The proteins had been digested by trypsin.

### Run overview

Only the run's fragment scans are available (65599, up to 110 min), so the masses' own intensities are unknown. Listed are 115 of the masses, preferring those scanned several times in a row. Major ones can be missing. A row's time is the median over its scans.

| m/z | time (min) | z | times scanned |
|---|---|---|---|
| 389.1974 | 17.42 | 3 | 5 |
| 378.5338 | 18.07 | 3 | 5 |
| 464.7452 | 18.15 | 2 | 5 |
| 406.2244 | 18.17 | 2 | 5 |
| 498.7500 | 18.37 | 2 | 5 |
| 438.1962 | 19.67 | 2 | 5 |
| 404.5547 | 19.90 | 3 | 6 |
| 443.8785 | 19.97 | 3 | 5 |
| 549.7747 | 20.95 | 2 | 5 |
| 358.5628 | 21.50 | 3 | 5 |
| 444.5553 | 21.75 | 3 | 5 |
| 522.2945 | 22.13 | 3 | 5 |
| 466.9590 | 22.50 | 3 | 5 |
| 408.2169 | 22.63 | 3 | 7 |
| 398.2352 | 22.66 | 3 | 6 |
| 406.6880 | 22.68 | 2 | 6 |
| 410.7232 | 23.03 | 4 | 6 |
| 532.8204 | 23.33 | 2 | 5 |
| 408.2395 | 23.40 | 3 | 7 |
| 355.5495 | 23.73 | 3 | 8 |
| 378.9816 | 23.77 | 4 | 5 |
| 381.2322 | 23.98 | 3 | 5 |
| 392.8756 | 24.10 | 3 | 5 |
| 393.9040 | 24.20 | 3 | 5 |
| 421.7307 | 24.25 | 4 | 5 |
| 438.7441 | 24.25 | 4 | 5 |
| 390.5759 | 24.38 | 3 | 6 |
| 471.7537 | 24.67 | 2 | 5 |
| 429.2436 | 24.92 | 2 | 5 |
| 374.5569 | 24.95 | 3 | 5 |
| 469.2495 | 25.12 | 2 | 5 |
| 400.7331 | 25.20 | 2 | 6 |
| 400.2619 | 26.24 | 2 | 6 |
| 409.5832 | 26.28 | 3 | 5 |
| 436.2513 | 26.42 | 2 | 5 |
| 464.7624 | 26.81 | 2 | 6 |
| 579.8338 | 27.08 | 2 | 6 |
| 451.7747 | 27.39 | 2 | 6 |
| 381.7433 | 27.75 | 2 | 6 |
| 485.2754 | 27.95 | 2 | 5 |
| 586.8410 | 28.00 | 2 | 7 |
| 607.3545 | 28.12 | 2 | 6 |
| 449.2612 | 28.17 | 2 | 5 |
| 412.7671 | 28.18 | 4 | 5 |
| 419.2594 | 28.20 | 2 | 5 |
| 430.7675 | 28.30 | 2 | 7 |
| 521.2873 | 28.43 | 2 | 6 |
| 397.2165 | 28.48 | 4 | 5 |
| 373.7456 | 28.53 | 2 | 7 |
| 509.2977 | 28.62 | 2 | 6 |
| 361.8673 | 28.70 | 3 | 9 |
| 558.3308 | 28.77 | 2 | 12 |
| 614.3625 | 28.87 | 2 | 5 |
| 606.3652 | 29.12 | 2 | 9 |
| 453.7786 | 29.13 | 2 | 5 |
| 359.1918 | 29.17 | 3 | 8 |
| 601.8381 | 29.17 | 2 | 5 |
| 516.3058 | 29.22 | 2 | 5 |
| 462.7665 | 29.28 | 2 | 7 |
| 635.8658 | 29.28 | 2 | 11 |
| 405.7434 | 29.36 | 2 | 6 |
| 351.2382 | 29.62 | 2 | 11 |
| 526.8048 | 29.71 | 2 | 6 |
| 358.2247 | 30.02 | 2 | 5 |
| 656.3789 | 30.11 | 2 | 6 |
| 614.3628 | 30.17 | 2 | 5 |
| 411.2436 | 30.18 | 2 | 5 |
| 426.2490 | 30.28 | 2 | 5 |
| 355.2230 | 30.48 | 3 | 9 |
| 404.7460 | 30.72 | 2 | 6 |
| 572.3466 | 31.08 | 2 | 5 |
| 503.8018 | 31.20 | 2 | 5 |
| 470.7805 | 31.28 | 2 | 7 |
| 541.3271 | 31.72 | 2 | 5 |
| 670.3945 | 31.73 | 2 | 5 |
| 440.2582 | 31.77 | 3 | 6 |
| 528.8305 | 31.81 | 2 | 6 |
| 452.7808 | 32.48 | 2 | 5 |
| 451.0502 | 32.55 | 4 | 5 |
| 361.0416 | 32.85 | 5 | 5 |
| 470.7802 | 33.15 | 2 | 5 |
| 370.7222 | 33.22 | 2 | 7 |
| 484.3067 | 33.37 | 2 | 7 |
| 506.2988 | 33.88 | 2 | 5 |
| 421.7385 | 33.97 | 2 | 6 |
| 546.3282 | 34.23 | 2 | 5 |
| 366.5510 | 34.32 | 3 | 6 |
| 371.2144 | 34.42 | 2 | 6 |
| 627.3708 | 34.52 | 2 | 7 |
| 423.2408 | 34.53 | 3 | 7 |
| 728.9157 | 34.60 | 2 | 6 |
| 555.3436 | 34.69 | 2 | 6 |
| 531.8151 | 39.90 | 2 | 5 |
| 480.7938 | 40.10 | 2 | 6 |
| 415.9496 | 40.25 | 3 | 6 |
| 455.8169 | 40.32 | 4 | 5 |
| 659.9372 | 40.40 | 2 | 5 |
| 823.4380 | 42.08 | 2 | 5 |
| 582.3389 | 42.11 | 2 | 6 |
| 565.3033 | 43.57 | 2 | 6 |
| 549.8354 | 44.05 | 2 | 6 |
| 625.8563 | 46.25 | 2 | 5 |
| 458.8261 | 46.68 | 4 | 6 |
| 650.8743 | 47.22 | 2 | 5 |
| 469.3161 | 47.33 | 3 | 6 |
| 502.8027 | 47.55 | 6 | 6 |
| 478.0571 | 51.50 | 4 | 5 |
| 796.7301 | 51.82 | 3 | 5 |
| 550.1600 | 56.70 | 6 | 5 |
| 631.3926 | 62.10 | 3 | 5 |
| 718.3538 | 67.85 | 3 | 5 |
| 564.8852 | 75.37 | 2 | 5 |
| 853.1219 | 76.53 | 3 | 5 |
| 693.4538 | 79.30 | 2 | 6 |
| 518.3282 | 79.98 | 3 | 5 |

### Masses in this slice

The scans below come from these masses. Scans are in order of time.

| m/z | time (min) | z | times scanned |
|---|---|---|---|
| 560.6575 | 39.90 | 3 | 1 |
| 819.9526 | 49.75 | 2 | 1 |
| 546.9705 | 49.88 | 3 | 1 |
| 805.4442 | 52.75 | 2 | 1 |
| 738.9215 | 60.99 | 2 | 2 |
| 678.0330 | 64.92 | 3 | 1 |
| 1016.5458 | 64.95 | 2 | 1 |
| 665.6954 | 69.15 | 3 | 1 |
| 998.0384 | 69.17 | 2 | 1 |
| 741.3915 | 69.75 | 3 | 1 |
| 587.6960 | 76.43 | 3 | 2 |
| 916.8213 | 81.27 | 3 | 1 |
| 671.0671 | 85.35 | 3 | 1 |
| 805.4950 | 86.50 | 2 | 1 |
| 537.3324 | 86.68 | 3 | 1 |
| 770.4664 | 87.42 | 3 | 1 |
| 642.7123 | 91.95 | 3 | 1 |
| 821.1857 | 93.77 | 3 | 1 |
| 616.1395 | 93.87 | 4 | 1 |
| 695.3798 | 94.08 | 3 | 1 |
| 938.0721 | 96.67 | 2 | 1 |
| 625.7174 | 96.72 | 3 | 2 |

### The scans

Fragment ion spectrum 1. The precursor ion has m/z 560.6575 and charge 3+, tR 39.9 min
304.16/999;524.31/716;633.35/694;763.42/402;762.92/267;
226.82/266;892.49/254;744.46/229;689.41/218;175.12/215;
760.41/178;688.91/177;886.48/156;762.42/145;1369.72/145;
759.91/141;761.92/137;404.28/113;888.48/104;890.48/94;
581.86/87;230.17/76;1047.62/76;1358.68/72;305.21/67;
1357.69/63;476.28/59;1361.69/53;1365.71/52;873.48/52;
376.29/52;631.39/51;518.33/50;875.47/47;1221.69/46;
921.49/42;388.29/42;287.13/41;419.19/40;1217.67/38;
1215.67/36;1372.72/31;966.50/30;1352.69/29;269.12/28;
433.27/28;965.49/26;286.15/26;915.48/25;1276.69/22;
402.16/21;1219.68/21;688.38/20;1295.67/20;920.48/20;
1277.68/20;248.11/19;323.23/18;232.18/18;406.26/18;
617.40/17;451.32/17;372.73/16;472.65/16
What it could be:
1) (+304.21)-VNDPK(+304.21)VDER: 99%
Fragment matches:
175.12 y1
286.15 y2-H2O
287.13 y2-NH3
304.16 y2
305.21 intact tag
376.29 a1
402.16 y3-NH3
404.28 b1
419.19 y3
518.33 b2
524.31 y6++
581.86 b5++
631.39 b6++
633.35 b3
688.91 b7++
689.41 b7++ iso1
744.46 int DPK(+304.21)V
1047.62 y6
1276.69 y8

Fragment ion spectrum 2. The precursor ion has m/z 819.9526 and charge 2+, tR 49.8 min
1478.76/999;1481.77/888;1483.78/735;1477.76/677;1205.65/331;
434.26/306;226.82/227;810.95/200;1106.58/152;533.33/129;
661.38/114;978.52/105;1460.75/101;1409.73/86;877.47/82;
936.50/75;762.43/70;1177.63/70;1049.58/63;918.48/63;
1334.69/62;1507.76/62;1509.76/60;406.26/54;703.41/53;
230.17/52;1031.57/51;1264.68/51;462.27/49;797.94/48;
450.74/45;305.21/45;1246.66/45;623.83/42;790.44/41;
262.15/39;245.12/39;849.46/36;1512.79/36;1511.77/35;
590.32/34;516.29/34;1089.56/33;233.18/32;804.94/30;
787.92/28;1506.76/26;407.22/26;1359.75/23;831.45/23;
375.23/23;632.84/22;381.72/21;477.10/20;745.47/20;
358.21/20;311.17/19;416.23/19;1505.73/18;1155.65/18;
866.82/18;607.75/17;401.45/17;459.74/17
What it could be:
1) (+304.21)-EVQTSSLQSISR: 99%
Fragment matches:
245.12 y2-NH3
262.15 y2
305.21 intact tag
358.21 y3-NH3
375.23 y3
406.26 a1
434.26 b1
462.27 y4
533.33 b2
590.32 y5
661.38 b3
703.41 y6
762.43 b4
790.44 y7
810.95 parent-H2O++
831.45 b5-H2O
849.46 b5
877.47 y8
918.48 b6-H2O
936.50 b6
978.52 y9
1031.57 b7-H2O
1049.58 b7
1089.56 y10-NH3
1106.58 y10
1177.63 b8
1205.65 y11
1246.66 b9-H2O
1264.68 b9
1359.75 b10-H2O

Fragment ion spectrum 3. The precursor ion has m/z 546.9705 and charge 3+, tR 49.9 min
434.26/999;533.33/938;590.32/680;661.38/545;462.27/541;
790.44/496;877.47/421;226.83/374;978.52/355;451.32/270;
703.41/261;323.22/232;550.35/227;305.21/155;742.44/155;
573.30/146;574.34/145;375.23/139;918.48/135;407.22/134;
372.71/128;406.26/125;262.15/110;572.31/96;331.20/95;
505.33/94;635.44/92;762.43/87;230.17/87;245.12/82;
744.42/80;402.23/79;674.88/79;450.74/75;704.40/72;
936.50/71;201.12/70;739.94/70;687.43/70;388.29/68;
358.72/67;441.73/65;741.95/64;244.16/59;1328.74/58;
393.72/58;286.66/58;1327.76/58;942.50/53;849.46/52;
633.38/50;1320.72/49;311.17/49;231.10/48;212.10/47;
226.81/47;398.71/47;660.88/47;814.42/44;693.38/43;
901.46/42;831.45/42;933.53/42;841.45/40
Same neutral mass as scan 2, in a different charge state and at about the same time. Shared peaks include scan 2's y2, y3, y4, y5, y6, y7, y8 and y9.
What it could be:
1) (+304.21)-EVQTSSLQSISR: 99%
Fragment matches:
201.12 int SL
245.12 y2-NH3
262.15 y2
286.66 y5-H2O++
305.21 intact tag
375.23 y3
406.26 a1
434.26 b1
462.27 y4
505.33 a2
533.33 b2
572.31 y5-H2O
573.30 y5-NH3
590.32 y5
633.38 a3
661.38 b3
703.41 y6
744.42 b4-H2O
762.43 b4
790.44 y7
831.45 b5-H2O
849.46 b5
877.47 y8
918.48 b6-H2O
936.50 b6
978.52 y9

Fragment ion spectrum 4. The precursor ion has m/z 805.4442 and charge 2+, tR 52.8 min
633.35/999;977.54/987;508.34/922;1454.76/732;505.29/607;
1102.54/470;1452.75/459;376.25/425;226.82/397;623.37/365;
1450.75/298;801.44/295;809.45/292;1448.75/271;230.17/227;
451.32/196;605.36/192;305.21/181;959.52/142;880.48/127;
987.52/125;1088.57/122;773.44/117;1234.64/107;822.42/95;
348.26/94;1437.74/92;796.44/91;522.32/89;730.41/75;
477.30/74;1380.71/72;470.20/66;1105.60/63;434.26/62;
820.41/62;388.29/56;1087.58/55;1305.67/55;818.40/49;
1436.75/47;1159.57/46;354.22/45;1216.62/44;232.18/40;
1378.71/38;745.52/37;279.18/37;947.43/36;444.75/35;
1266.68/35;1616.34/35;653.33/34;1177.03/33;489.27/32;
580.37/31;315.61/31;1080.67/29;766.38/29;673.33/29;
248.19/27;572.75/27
What it could be:
1) (+304.21)-AEQPAWDGK(+304.21): 99%
Fragment matches:
305.21 intact tag
348.26 a1
376.25 b1
451.32 y1
470.20 int PAWD
477.30 a2
489.27 y6++
505.29 b2
508.34 y2
605.36 a3
623.37 y3
633.35 b3
730.41 b4
796.44 parent-H2O++
801.44 b5
809.45 y4
880.48 y5
959.52 y6-H2O
977.54 y6
987.52 b6
1087.58 y7-H2O
1088.57 y7-NH3
1102.54 b7
1105.60 y7
1159.57 b8
1216.62 y8-H2O
1234.64 y8

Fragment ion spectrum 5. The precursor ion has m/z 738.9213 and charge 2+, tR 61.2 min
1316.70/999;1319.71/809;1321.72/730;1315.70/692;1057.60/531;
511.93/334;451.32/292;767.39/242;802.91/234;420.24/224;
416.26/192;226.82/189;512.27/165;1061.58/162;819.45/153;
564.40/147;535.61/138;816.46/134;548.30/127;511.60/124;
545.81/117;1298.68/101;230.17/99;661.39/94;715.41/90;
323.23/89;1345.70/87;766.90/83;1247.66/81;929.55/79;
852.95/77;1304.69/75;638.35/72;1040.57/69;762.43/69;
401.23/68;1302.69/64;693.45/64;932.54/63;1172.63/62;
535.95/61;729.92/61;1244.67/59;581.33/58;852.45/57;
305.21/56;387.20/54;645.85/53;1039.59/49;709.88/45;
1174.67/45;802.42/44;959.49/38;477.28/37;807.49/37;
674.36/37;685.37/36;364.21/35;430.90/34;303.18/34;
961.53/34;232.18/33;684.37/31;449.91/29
What it could be:
1) (+304.21)-DQITGIELAGR: 99%
Fragment matches:
303.18 y3
305.21 intact tag
416.26 y4
420.24 b1
548.30 b2
661.39 b3
715.41 y7
729.92 parent-H2O++
762.43 b4
816.46 y8
819.45 b5
929.55 y9
932.54 b6
1039.59 y10-H2O
1040.57 y10-NH3
1057.60 y10
1061.58 b7
1174.67 b8

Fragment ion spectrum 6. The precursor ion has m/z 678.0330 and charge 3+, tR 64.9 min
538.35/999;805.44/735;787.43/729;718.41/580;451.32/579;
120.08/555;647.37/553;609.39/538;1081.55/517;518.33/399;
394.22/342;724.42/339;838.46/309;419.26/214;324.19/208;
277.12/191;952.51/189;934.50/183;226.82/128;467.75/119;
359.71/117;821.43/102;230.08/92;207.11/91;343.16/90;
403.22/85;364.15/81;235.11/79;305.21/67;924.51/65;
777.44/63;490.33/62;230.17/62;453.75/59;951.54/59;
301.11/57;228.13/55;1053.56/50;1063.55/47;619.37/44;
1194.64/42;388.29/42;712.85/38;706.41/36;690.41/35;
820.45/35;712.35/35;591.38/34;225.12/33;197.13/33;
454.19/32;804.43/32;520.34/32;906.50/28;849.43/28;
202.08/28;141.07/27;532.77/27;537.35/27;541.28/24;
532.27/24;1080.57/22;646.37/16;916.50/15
What it could be:
1) (+304.21)-NVEASFELNDASK(+304.21): 99%
Fragment matches:
120.08 immonium F
202.08 int ND-CO
207.11 int SF-CO
228.13 int LN
230.08 int ND
235.11 int SF
277.12 int FE
301.11 int NDA
305.21 intact tag
343.16 int LND
364.15 int SFE
419.26 b1
451.32 y1
490.33 a2
518.33 b2
520.34 y2-H2O
538.35 y2
591.38 y3-H2O
609.39 y3
619.37 a3
647.37 b3
690.41 a4
706.41 y4-H2O
718.41 b4
724.42 y4
777.44 a5
787.43 b5-H2O
805.44 b5
820.45 y5-H2O
821.43 y5-NH3
838.46 y5
924.51 a6
934.50 b6-H2O
951.54 y6
952.51 b6
1053.56 a7
1080.57 y7
1081.55 b7
1194.64 b8

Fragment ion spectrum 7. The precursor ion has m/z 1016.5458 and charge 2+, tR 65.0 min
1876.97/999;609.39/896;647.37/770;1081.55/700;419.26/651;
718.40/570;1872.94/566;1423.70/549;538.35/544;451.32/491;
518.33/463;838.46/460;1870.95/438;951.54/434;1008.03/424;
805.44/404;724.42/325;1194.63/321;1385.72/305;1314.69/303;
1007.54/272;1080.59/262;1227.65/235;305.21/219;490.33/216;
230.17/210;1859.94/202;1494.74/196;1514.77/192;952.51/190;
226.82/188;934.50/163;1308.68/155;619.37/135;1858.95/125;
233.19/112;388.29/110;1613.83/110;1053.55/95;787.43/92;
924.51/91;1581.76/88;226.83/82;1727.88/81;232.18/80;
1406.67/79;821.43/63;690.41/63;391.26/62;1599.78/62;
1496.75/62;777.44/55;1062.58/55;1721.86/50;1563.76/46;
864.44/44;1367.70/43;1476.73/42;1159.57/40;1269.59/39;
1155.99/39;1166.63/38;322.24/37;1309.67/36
Same neutral mass as scan 6, at another charge and at about the same time. The peaks in common include that scan's b8, y1, y2, y3, y4, y5, y6 and y7.
What it could be:
1) (+304.21)-NVEASFELNDASK(+304.21): 99%
Fragment matches:
305.21 intact tag
391.26 a1
419.26 b1
451.32 y1
490.33 a2
518.33 b2
538.35 y2
609.39 y3
619.37 a3
647.37 b3
690.41 a4
718.40 b4
724.42 y4
777.44 a5
787.43 b5-H2O
805.44 b5
821.43 y5-NH3
838.46 y5
924.51 a6
934.50 b6-H2O
951.54 y6
952.51 b6
1007.54 parent-H2O++
1008.03 parent-NH3++
1053.55 a7
1062.58 y7-H2O
1080.59 y7
1081.55 b7
1166.63 a8
1194.63 b8
1227.65 y8
1308.68 b9
1314.69 y9
1367.70 y10-H2O
1385.72 y10
1406.67 b10-NH3
1423.70 b10
1476.73 b11-H2O
1494.74 b11
1496.75 y11-H2O
1514.77 y11
1563.76 b12-H2O
1581.76 b12
1613.83 y12

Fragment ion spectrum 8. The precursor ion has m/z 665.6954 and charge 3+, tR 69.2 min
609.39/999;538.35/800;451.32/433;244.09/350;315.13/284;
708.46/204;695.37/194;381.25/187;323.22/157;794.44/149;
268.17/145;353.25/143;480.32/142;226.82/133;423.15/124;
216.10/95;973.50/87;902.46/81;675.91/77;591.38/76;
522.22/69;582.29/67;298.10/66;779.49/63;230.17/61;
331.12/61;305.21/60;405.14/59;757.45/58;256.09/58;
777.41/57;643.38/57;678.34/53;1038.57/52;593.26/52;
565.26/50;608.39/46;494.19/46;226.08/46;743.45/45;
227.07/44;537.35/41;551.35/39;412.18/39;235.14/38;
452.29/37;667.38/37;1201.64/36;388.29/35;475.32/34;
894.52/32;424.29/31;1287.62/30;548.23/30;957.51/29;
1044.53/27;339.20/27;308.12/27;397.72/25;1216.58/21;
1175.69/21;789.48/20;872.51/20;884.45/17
What it could be:
1) NEAPLGIVYGSDAVASK(+304.21): 99%
Fragment matches:
216.10 a2
226.08 b2-H2O
227.07 b2-NH3
244.09 b2
268.17 int PLG
298.10 b3-NH3
305.21 intact tag
308.12 int YGS
315.13 b3
331.12 int GSDA
339.20 int APLG
381.25 y5-H2O++
412.18 b4
423.15 int YGSD
451.32 y1
480.32 int PLGIV
538.35 y2
565.26 b6-NH3
582.29 b6
591.38 y3-H2O
609.39 y3
643.38 int PLGIVY
667.38 a7
678.34 b7-NH3
695.37 b7
708.46 y4
777.41 b8-NH3
779.49 y5
794.44 b8
894.52 y6
957.51 b9
1038.57 y8
1201.64 y9
1216.58 b12
1287.62 b13

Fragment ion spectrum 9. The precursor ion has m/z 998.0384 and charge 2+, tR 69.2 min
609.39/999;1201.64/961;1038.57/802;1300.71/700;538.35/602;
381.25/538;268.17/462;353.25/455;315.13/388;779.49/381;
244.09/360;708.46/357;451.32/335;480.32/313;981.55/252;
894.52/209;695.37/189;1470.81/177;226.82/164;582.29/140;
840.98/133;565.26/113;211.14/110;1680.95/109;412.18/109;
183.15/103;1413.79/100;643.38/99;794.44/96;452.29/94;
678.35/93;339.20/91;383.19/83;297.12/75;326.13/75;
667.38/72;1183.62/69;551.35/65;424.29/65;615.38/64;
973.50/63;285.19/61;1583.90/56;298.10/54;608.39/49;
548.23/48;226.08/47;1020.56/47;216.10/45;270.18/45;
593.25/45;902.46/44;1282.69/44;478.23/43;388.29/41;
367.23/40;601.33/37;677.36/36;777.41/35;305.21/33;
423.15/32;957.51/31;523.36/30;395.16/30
Same neutral mass as scan 8, at another charge and at about the same time. Shared peaks include scan 8's y1, y2, y3, y4, y5, y6, y8 and y9.
What it could be:
1) NEAPLGIVYGSDAVASK(+304.21): 99%
Fragment matches:
183.15 int PL-CO
211.14 int PL
216.10 a2
226.08 b2-H2O
244.09 b2
268.17 int PLG
270.18 int GIV
297.12 b3-H2O
298.10 b3-NH3
305.21 intact tag
315.13 b3
339.20 int APLG
381.25 int PLGI
395.16 b4-NH3
412.18 b4
423.15 int YGSD
451.32 y1
480.32 int PLGIV
538.35 y2
565.26 b6-NH3
582.29 b6
601.33 y9++
609.39 y3
643.38 int PLGIVY
667.38 a7
677.36 b7-H2O
678.35 b7-NH3
695.37 b7
708.46 y4
777.41 b8-NH3
779.49 y5
794.44 b8
840.98 y14++
894.52 y6
957.51 b9
981.55 y7
1020.56 y8-H2O
1038.57 y8
1183.62 y9-H2O
1201.64 y9
1282.69 y10-H2O
1300.71 y10
1413.79 y11
1470.81 y12
1583.90 y13
1680.95 y14

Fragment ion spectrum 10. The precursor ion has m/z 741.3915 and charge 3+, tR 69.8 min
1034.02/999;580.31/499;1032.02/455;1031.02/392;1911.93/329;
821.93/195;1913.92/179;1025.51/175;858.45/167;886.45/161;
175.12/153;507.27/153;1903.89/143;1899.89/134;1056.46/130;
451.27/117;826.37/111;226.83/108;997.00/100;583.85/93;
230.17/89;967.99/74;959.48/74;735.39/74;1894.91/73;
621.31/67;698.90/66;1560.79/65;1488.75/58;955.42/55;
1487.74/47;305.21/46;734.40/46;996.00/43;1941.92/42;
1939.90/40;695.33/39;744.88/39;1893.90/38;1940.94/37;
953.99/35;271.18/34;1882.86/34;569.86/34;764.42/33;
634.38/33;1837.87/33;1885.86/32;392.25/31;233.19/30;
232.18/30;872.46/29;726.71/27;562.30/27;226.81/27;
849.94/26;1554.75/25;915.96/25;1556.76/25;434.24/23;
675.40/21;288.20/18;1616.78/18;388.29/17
What it could be:
1) (+304.21)-SDNLK(+304.21)TEMDEYIR: 99%
Fragment matches:
175.12 y1
271.18 y2-NH3
288.20 y2
305.21 intact tag
392.25 b1
434.24 y3-NH3
451.27 y3
507.27 b2
562.30 y4-H2O
580.31 y4
583.85 b5++
621.31 b3
634.38 b6++
695.33 y5
698.90 b7++
734.40 b4
735.39 parent-H2O+++
744.88 y9++
764.42 b8++
821.93 b9++
826.37 y6
849.94 y11-NH3++
858.45 y11++
886.45 b10++
915.96 y12++
955.42 y7
959.48 b11-NH3++
967.99 b11++
1056.46 y8

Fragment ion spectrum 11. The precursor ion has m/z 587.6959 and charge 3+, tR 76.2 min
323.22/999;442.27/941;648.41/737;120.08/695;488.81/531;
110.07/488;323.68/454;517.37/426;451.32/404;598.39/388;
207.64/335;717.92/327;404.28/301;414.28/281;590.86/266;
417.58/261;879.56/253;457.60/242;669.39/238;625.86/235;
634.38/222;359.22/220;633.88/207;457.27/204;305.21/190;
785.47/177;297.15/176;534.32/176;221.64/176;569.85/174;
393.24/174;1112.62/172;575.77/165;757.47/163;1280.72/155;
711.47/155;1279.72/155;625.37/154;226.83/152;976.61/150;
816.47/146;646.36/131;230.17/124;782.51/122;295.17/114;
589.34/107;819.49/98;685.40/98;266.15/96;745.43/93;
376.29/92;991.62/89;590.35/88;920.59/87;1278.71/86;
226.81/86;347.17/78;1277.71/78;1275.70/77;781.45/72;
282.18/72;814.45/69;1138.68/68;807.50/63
What it could be:
1) (+304.21)-VIMHPPAIFK(+304.21): 99%
Fragment matches:
110.07 immonium H
120.08 immonium F
266.15 int PPA
282.18 int PAI
305.21 intact tag
376.29 a1
393.24 b4++
404.28 b1
451.32 y1
488.81 y6++
517.37 b2
598.39 y2
648.41 b3
711.47 y3
757.47 a4
782.51 y4
785.47 b4
879.56 y5
976.61 y6

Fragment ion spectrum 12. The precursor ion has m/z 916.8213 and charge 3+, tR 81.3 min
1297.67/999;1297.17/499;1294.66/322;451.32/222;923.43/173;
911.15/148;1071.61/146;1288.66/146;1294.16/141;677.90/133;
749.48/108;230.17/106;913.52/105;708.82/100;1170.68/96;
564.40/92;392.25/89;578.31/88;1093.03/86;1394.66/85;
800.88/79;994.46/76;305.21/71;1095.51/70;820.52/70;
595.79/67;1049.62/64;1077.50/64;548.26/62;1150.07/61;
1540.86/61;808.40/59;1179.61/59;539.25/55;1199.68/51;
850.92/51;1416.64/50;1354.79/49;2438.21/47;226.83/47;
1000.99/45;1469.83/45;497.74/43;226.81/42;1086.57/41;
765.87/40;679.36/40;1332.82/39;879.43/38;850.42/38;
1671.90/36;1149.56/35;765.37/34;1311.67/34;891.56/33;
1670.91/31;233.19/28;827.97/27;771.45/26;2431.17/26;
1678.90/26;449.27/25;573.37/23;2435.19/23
What it could be: unassigned

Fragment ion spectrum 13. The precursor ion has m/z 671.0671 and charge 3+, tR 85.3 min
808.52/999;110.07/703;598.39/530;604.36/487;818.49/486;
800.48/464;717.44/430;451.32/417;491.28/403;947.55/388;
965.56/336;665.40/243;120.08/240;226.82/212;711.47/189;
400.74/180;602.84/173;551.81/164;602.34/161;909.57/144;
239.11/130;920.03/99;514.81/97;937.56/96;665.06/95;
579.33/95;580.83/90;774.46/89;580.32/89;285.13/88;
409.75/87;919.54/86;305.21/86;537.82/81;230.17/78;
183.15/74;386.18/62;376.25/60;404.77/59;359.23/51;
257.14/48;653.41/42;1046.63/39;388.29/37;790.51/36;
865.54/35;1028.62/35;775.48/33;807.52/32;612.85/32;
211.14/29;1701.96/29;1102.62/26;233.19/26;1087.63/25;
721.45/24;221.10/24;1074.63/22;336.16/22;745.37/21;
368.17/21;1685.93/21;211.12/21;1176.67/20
What it could be:
1) (+304.21)-ADILTFHTPLFK(+304.21): 99%
Fragment matches:
110.07 immonium H
120.08 immonium F
183.15 int PL-CO
211.12 int HT-CO
211.14 int PL
221.10 int HT-H2O
239.11 int HT
257.14 int FH-CO
285.13 int FH
305.21 intact tag
368.17 int TFH-H2O
376.25 b1
386.18 int TFH
404.77 y4++
451.32 y1
491.28 b2
514.81 y6-H2O++
551.81 b7++
598.39 y2
602.34 b8++
602.84 b8++ iso1
604.36 b3
665.06 parent-H2O+++
665.40 parent-NH3+++
711.47 y3
717.44 b4
800.48 b5-H2O
808.52 y4
818.49 b5
909.57 y5
937.56 a6
947.55 b6-H2O
965.56 b6
1028.62 y6-H2O
1046.63 y6
1074.63 a7
1102.62 b7
1176.67 y7-NH3

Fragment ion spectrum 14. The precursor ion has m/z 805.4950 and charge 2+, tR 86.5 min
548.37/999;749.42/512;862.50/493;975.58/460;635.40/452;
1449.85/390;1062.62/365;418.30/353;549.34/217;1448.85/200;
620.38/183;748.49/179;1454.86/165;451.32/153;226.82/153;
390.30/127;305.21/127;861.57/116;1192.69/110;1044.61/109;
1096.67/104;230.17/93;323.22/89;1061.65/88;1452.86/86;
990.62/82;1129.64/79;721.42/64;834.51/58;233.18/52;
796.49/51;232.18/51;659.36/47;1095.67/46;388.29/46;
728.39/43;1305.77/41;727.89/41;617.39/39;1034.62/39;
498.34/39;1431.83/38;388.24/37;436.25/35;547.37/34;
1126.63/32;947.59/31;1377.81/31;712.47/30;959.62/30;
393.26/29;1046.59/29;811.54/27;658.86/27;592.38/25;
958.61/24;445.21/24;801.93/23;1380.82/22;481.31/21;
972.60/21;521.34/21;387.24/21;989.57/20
What it could be:
1) (+304.21)-LMAELLSPK(+304.21): 99%
Fragment matches:
305.21 intact tag
390.30 a1
418.30 b1
445.21 int MAEL
451.32 y1
521.34 a2
548.37 y2
549.34 b2
592.38 a3
617.39 y3-H2O
620.38 b3
635.40 y3
721.42 a4
748.49 y4
749.42 b4
796.49 parent-H2O++
834.51 a5
861.57 y5
862.50 b5
947.59 a6
972.60 y6-H2O
975.58 b6
990.62 y6
1034.62 a7
1044.61 b7-H2O
1061.65 y7
1062.62 b7
1192.69 y8

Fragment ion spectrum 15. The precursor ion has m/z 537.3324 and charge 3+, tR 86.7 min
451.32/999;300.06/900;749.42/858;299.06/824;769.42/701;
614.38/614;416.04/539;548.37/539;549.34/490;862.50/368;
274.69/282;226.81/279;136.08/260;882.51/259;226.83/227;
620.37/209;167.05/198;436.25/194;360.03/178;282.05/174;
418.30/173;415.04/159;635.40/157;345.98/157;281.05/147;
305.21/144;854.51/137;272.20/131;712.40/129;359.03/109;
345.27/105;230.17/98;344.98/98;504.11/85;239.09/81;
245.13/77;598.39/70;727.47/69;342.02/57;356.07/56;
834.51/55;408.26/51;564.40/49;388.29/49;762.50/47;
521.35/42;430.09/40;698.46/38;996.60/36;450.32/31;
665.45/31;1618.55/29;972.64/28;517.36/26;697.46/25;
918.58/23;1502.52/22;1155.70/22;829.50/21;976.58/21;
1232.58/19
The same neutral mass as scan 14, at another charge and at about the same time. Shared peaks include that scan's b1, b2, b3, b4, b5, y1, y2 and y3.
What it could be:
1) (+304.21)-LMAELLSPK(+304.21): 99%
Fragment matches:
274.69 y2++
305.21 intact tag
418.30 b1
451.32 y1
521.35 a2
548.37 y2
549.34 b2
620.37 b3
635.40 y3
749.42 b4
834.51 a5
862.50 b5

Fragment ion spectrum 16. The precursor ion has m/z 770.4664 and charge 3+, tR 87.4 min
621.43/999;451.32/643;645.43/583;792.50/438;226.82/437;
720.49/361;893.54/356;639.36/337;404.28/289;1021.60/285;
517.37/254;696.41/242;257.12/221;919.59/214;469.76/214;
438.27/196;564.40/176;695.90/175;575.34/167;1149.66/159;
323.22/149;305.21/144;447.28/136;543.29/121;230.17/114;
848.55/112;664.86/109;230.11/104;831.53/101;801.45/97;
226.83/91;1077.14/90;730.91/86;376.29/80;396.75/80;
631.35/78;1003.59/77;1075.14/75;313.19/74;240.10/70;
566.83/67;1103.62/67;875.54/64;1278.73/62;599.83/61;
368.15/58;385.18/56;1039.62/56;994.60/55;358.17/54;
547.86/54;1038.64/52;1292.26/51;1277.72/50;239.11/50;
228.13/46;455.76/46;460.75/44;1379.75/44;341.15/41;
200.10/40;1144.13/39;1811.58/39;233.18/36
What it could be:
1) (+304.21)-VLQFTQQQLAQVGIK(+304.21): 99%
Fragment matches:
200.10 int AQ
228.13 int QV
230.11 int TQ
257.12 int QQ
305.21 intact tag
313.19 int QLA
358.17 int TQQ
376.29 a1
385.18 int QQQ
404.28 b1
451.32 y1
517.37 b2
564.40 y2
621.43 y3
645.43 b3
720.49 y4
792.50 b4
831.53 y5-NH3
848.55 y5
875.54 b5-H2O
893.54 b5
919.59 y6
1003.59 b6-H2O
1021.60 b6
1149.66 b7
1277.72 b8
1278.73 b8 iso1

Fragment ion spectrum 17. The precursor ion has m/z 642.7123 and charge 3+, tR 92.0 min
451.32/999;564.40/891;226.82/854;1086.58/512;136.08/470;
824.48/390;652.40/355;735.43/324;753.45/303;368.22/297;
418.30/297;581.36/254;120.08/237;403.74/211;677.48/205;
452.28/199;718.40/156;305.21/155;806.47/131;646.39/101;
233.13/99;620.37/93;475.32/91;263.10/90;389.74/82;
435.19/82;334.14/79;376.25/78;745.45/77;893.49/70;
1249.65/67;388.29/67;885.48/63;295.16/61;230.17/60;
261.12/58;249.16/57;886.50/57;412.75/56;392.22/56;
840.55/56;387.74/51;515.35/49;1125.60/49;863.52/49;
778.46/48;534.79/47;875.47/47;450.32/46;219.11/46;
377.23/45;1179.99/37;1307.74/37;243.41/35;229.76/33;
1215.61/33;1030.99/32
What it could be:
1) (+304.21)-LYATAFDYLLK(+304.21): 99%
Fragment matches:
120.08 immonium F
136.08 immonium Y
219.11 int AF
263.10 int FD
305.21 intact tag
334.14 int AFD
418.30 b1
435.19 int TAFD
451.32 y1
564.40 y2
581.36 b2
652.40 b3
677.48 y3
735.43 b4-H2O
753.45 b4
806.47 b5-H2O
824.48 b5
840.55 y4
1086.58 b7
1249.65 b8

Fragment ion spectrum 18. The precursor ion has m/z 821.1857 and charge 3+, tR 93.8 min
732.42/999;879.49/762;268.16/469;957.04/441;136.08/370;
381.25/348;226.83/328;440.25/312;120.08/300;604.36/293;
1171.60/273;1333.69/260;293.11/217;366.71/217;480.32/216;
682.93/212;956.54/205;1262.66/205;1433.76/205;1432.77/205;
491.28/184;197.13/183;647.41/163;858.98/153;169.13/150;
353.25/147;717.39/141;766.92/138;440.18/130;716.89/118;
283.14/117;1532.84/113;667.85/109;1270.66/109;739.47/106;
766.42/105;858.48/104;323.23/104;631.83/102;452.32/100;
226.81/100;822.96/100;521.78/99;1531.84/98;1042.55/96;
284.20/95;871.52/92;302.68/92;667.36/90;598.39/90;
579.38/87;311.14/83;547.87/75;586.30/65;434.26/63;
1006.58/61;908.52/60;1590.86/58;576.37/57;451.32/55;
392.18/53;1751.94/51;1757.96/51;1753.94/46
What it could be:
1) (+304.21)-K(+304.21)LIMAQALLSSVFK(+304.21): 90%
Fragment matches:
120.08 immonium F
451.32 y1
547.87 b4++
598.39 y2
647.41 b6++
682.93 b7++
739.47 b8++
871.52 y5

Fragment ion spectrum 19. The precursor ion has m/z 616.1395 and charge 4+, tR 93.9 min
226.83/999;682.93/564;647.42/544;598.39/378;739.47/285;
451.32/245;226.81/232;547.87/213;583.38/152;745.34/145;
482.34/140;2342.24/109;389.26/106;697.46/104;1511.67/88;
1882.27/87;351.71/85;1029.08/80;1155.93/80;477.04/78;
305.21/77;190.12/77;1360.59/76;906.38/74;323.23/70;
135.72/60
The same neutral mass as scan 18, at another charge and at about the same time. Recurring here: scan 18's b4++, b6++, b7++, b8++, y1 and y2.
What it could be:
1) (+304.21)-K(+304.21)LIMAQALLSSVFK(+304.21): 99%
Fragment matches:
305.21 intact tag
451.32 y1
482.34 b3++
547.87 b4++
583.38 b5++
598.39 y2
647.42 b6++
682.93 b7++
739.47 b8++

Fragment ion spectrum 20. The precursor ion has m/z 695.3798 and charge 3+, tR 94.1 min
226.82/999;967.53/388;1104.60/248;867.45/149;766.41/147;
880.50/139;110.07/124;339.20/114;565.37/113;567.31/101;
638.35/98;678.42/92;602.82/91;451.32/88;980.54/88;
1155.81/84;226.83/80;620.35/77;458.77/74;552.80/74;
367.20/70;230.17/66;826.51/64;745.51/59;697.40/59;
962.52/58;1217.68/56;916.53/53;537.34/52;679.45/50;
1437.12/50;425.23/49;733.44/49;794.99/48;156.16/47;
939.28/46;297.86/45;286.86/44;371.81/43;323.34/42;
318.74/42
What it could be:
1) (+304.21)-FDAQTLHSFIQAVFR: 99%
Fragment matches:
110.07 immonium H
552.80 y9++
567.31 b2
602.82 b8++
620.35 y5
638.35 b3
733.44 y6
766.41 b4
867.45 b5
880.50 y7
962.52 b6-H2O
967.53 y8
980.54 b6
1104.60 y9
1217.68 y10

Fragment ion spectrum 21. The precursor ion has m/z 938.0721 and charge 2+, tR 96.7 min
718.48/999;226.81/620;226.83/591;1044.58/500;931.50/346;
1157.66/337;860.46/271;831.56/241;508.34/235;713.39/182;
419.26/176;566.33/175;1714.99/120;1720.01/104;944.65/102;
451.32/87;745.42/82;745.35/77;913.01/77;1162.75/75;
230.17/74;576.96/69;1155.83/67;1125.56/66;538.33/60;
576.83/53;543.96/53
What it could be:
1) (+304.21)-NFFFALLPLGK(+304.21): 99%
Fragment matches:
419.26 b1
451.32 y1
508.34 y2
538.33 a2
566.33 b2
713.39 b3
718.48 y4
831.56 y5
860.46 b4
931.50 b5
944.65 y6
1044.58 b6
1157.66 b7
1162.75 y8

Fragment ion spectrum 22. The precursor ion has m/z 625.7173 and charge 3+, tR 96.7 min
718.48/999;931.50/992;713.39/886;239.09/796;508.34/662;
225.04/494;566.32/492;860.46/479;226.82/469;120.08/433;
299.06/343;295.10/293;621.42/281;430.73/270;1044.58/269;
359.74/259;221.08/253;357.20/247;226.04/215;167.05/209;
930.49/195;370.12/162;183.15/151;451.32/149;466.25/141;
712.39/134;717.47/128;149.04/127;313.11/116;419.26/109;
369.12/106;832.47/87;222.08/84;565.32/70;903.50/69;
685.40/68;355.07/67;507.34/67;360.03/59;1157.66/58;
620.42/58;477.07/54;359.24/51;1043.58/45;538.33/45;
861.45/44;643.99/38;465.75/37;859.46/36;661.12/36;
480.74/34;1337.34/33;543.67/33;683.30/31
Same neutral mass as scan 21, in a different charge state and at about the same time. Recurring here: that scan's b3, b4, b5, b6, b7, y1, y2 and y4.
What it could be:
1) (+304.21)-NFFFALLPLGK(+304.21): 99%
Fragment matches:
120.08 immonium F
359.74 y4++
419.26 b1
451.32 y1
508.34 y2
538.33 a2
566.32 b2
621.42 y3
685.40 a3
713.39 b3
718.48 y4
832.47 a4
860.46 b4
903.50 a5
931.50 b5
1044.58 b6
1157.66 b7

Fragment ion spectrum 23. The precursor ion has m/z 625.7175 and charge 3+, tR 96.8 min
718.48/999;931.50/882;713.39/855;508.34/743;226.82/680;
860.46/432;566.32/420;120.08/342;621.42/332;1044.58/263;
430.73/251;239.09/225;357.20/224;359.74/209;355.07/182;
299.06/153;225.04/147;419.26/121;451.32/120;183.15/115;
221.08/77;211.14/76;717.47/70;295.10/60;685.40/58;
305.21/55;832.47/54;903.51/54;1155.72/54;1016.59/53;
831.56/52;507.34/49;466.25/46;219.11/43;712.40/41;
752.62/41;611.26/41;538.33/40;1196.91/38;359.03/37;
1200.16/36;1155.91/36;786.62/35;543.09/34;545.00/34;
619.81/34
Same precursor as scan 22 and at about the same time. Recurring here: scan 22's b4, b5, b6, y1, y2, y3, y4 and y4++.
What it could be:
1) (+304.21)-NFFFALLPLGK(+304.21): 99%
Fragment matches:
120.08 immonium F
183.15 int LP-CO
211.14 int LP
219.11 int FA
305.21 intact tag
359.74 y4++
419.26 b1
451.32 y1
508.34 y2
538.33 a2
566.32 b2
621.42 y3
685.40 a3
713.39 b3
718.48 y4
831.56 y5
832.47 a4
860.46 b4
903.51 a5
931.50 b5
1016.59 a6
1044.58 b6

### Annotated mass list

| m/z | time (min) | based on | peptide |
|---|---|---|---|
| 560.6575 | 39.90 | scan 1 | (+304.21)-VNDPK(+304.21)VDER |
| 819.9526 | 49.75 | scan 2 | (+304.21)-EVQTSSLQSISR |
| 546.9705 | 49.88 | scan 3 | (+304.21)-EVQTSSLQSISR |
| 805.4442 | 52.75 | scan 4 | (+304.21)-AEQPAWDGK(+304.21) |
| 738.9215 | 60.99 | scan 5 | (+304.21)-DQITGIELAGR |
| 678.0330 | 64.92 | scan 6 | (+304.21)-NVEASFELNDASK(+304.21) |
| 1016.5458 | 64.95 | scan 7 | (+304.21)-NVEASFELNDASK(+304.21) |
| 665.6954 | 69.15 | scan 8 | NEAPLGIVYGSDAVASK(+304.21) |
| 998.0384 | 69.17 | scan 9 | NEAPLGIVYGSDAVASK(+304.21) |
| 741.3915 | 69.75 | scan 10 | (+304.21)-SDNLK(+304.21)TEMDEYIR |
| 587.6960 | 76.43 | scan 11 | (+304.21)-VIMHPPAIFK(+304.21) |
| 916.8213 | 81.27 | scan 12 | unlabelled |
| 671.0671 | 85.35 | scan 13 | (+304.21)-ADILTFHTPLFK(+304.21) |
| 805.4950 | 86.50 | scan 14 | (+304.21)-LMAELLSPK(+304.21) |
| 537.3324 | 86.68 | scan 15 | (+304.21)-LMAELLSPK(+304.21) |
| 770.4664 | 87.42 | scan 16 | (+304.21)-VLQFTQQQLAQVGIK(+304.21) |
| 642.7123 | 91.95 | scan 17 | (+304.21)-LYATAFDYLLK(+304.21) |
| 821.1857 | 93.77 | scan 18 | (+304.21)-K(+304.21)LIMAQALLSSVFK(+304.21) |
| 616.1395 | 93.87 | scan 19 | (+304.21)-K(+304.21)LIMAQALLSSVFK(+304.21) |
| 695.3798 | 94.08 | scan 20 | (+304.21)-FDAQTLHSFIQAVFR |
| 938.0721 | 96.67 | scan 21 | (+304.21)-NFFFALLPLGK(+304.21) |
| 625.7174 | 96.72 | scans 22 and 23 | (+304.21)-NFFFALLPLGK(+304.21) |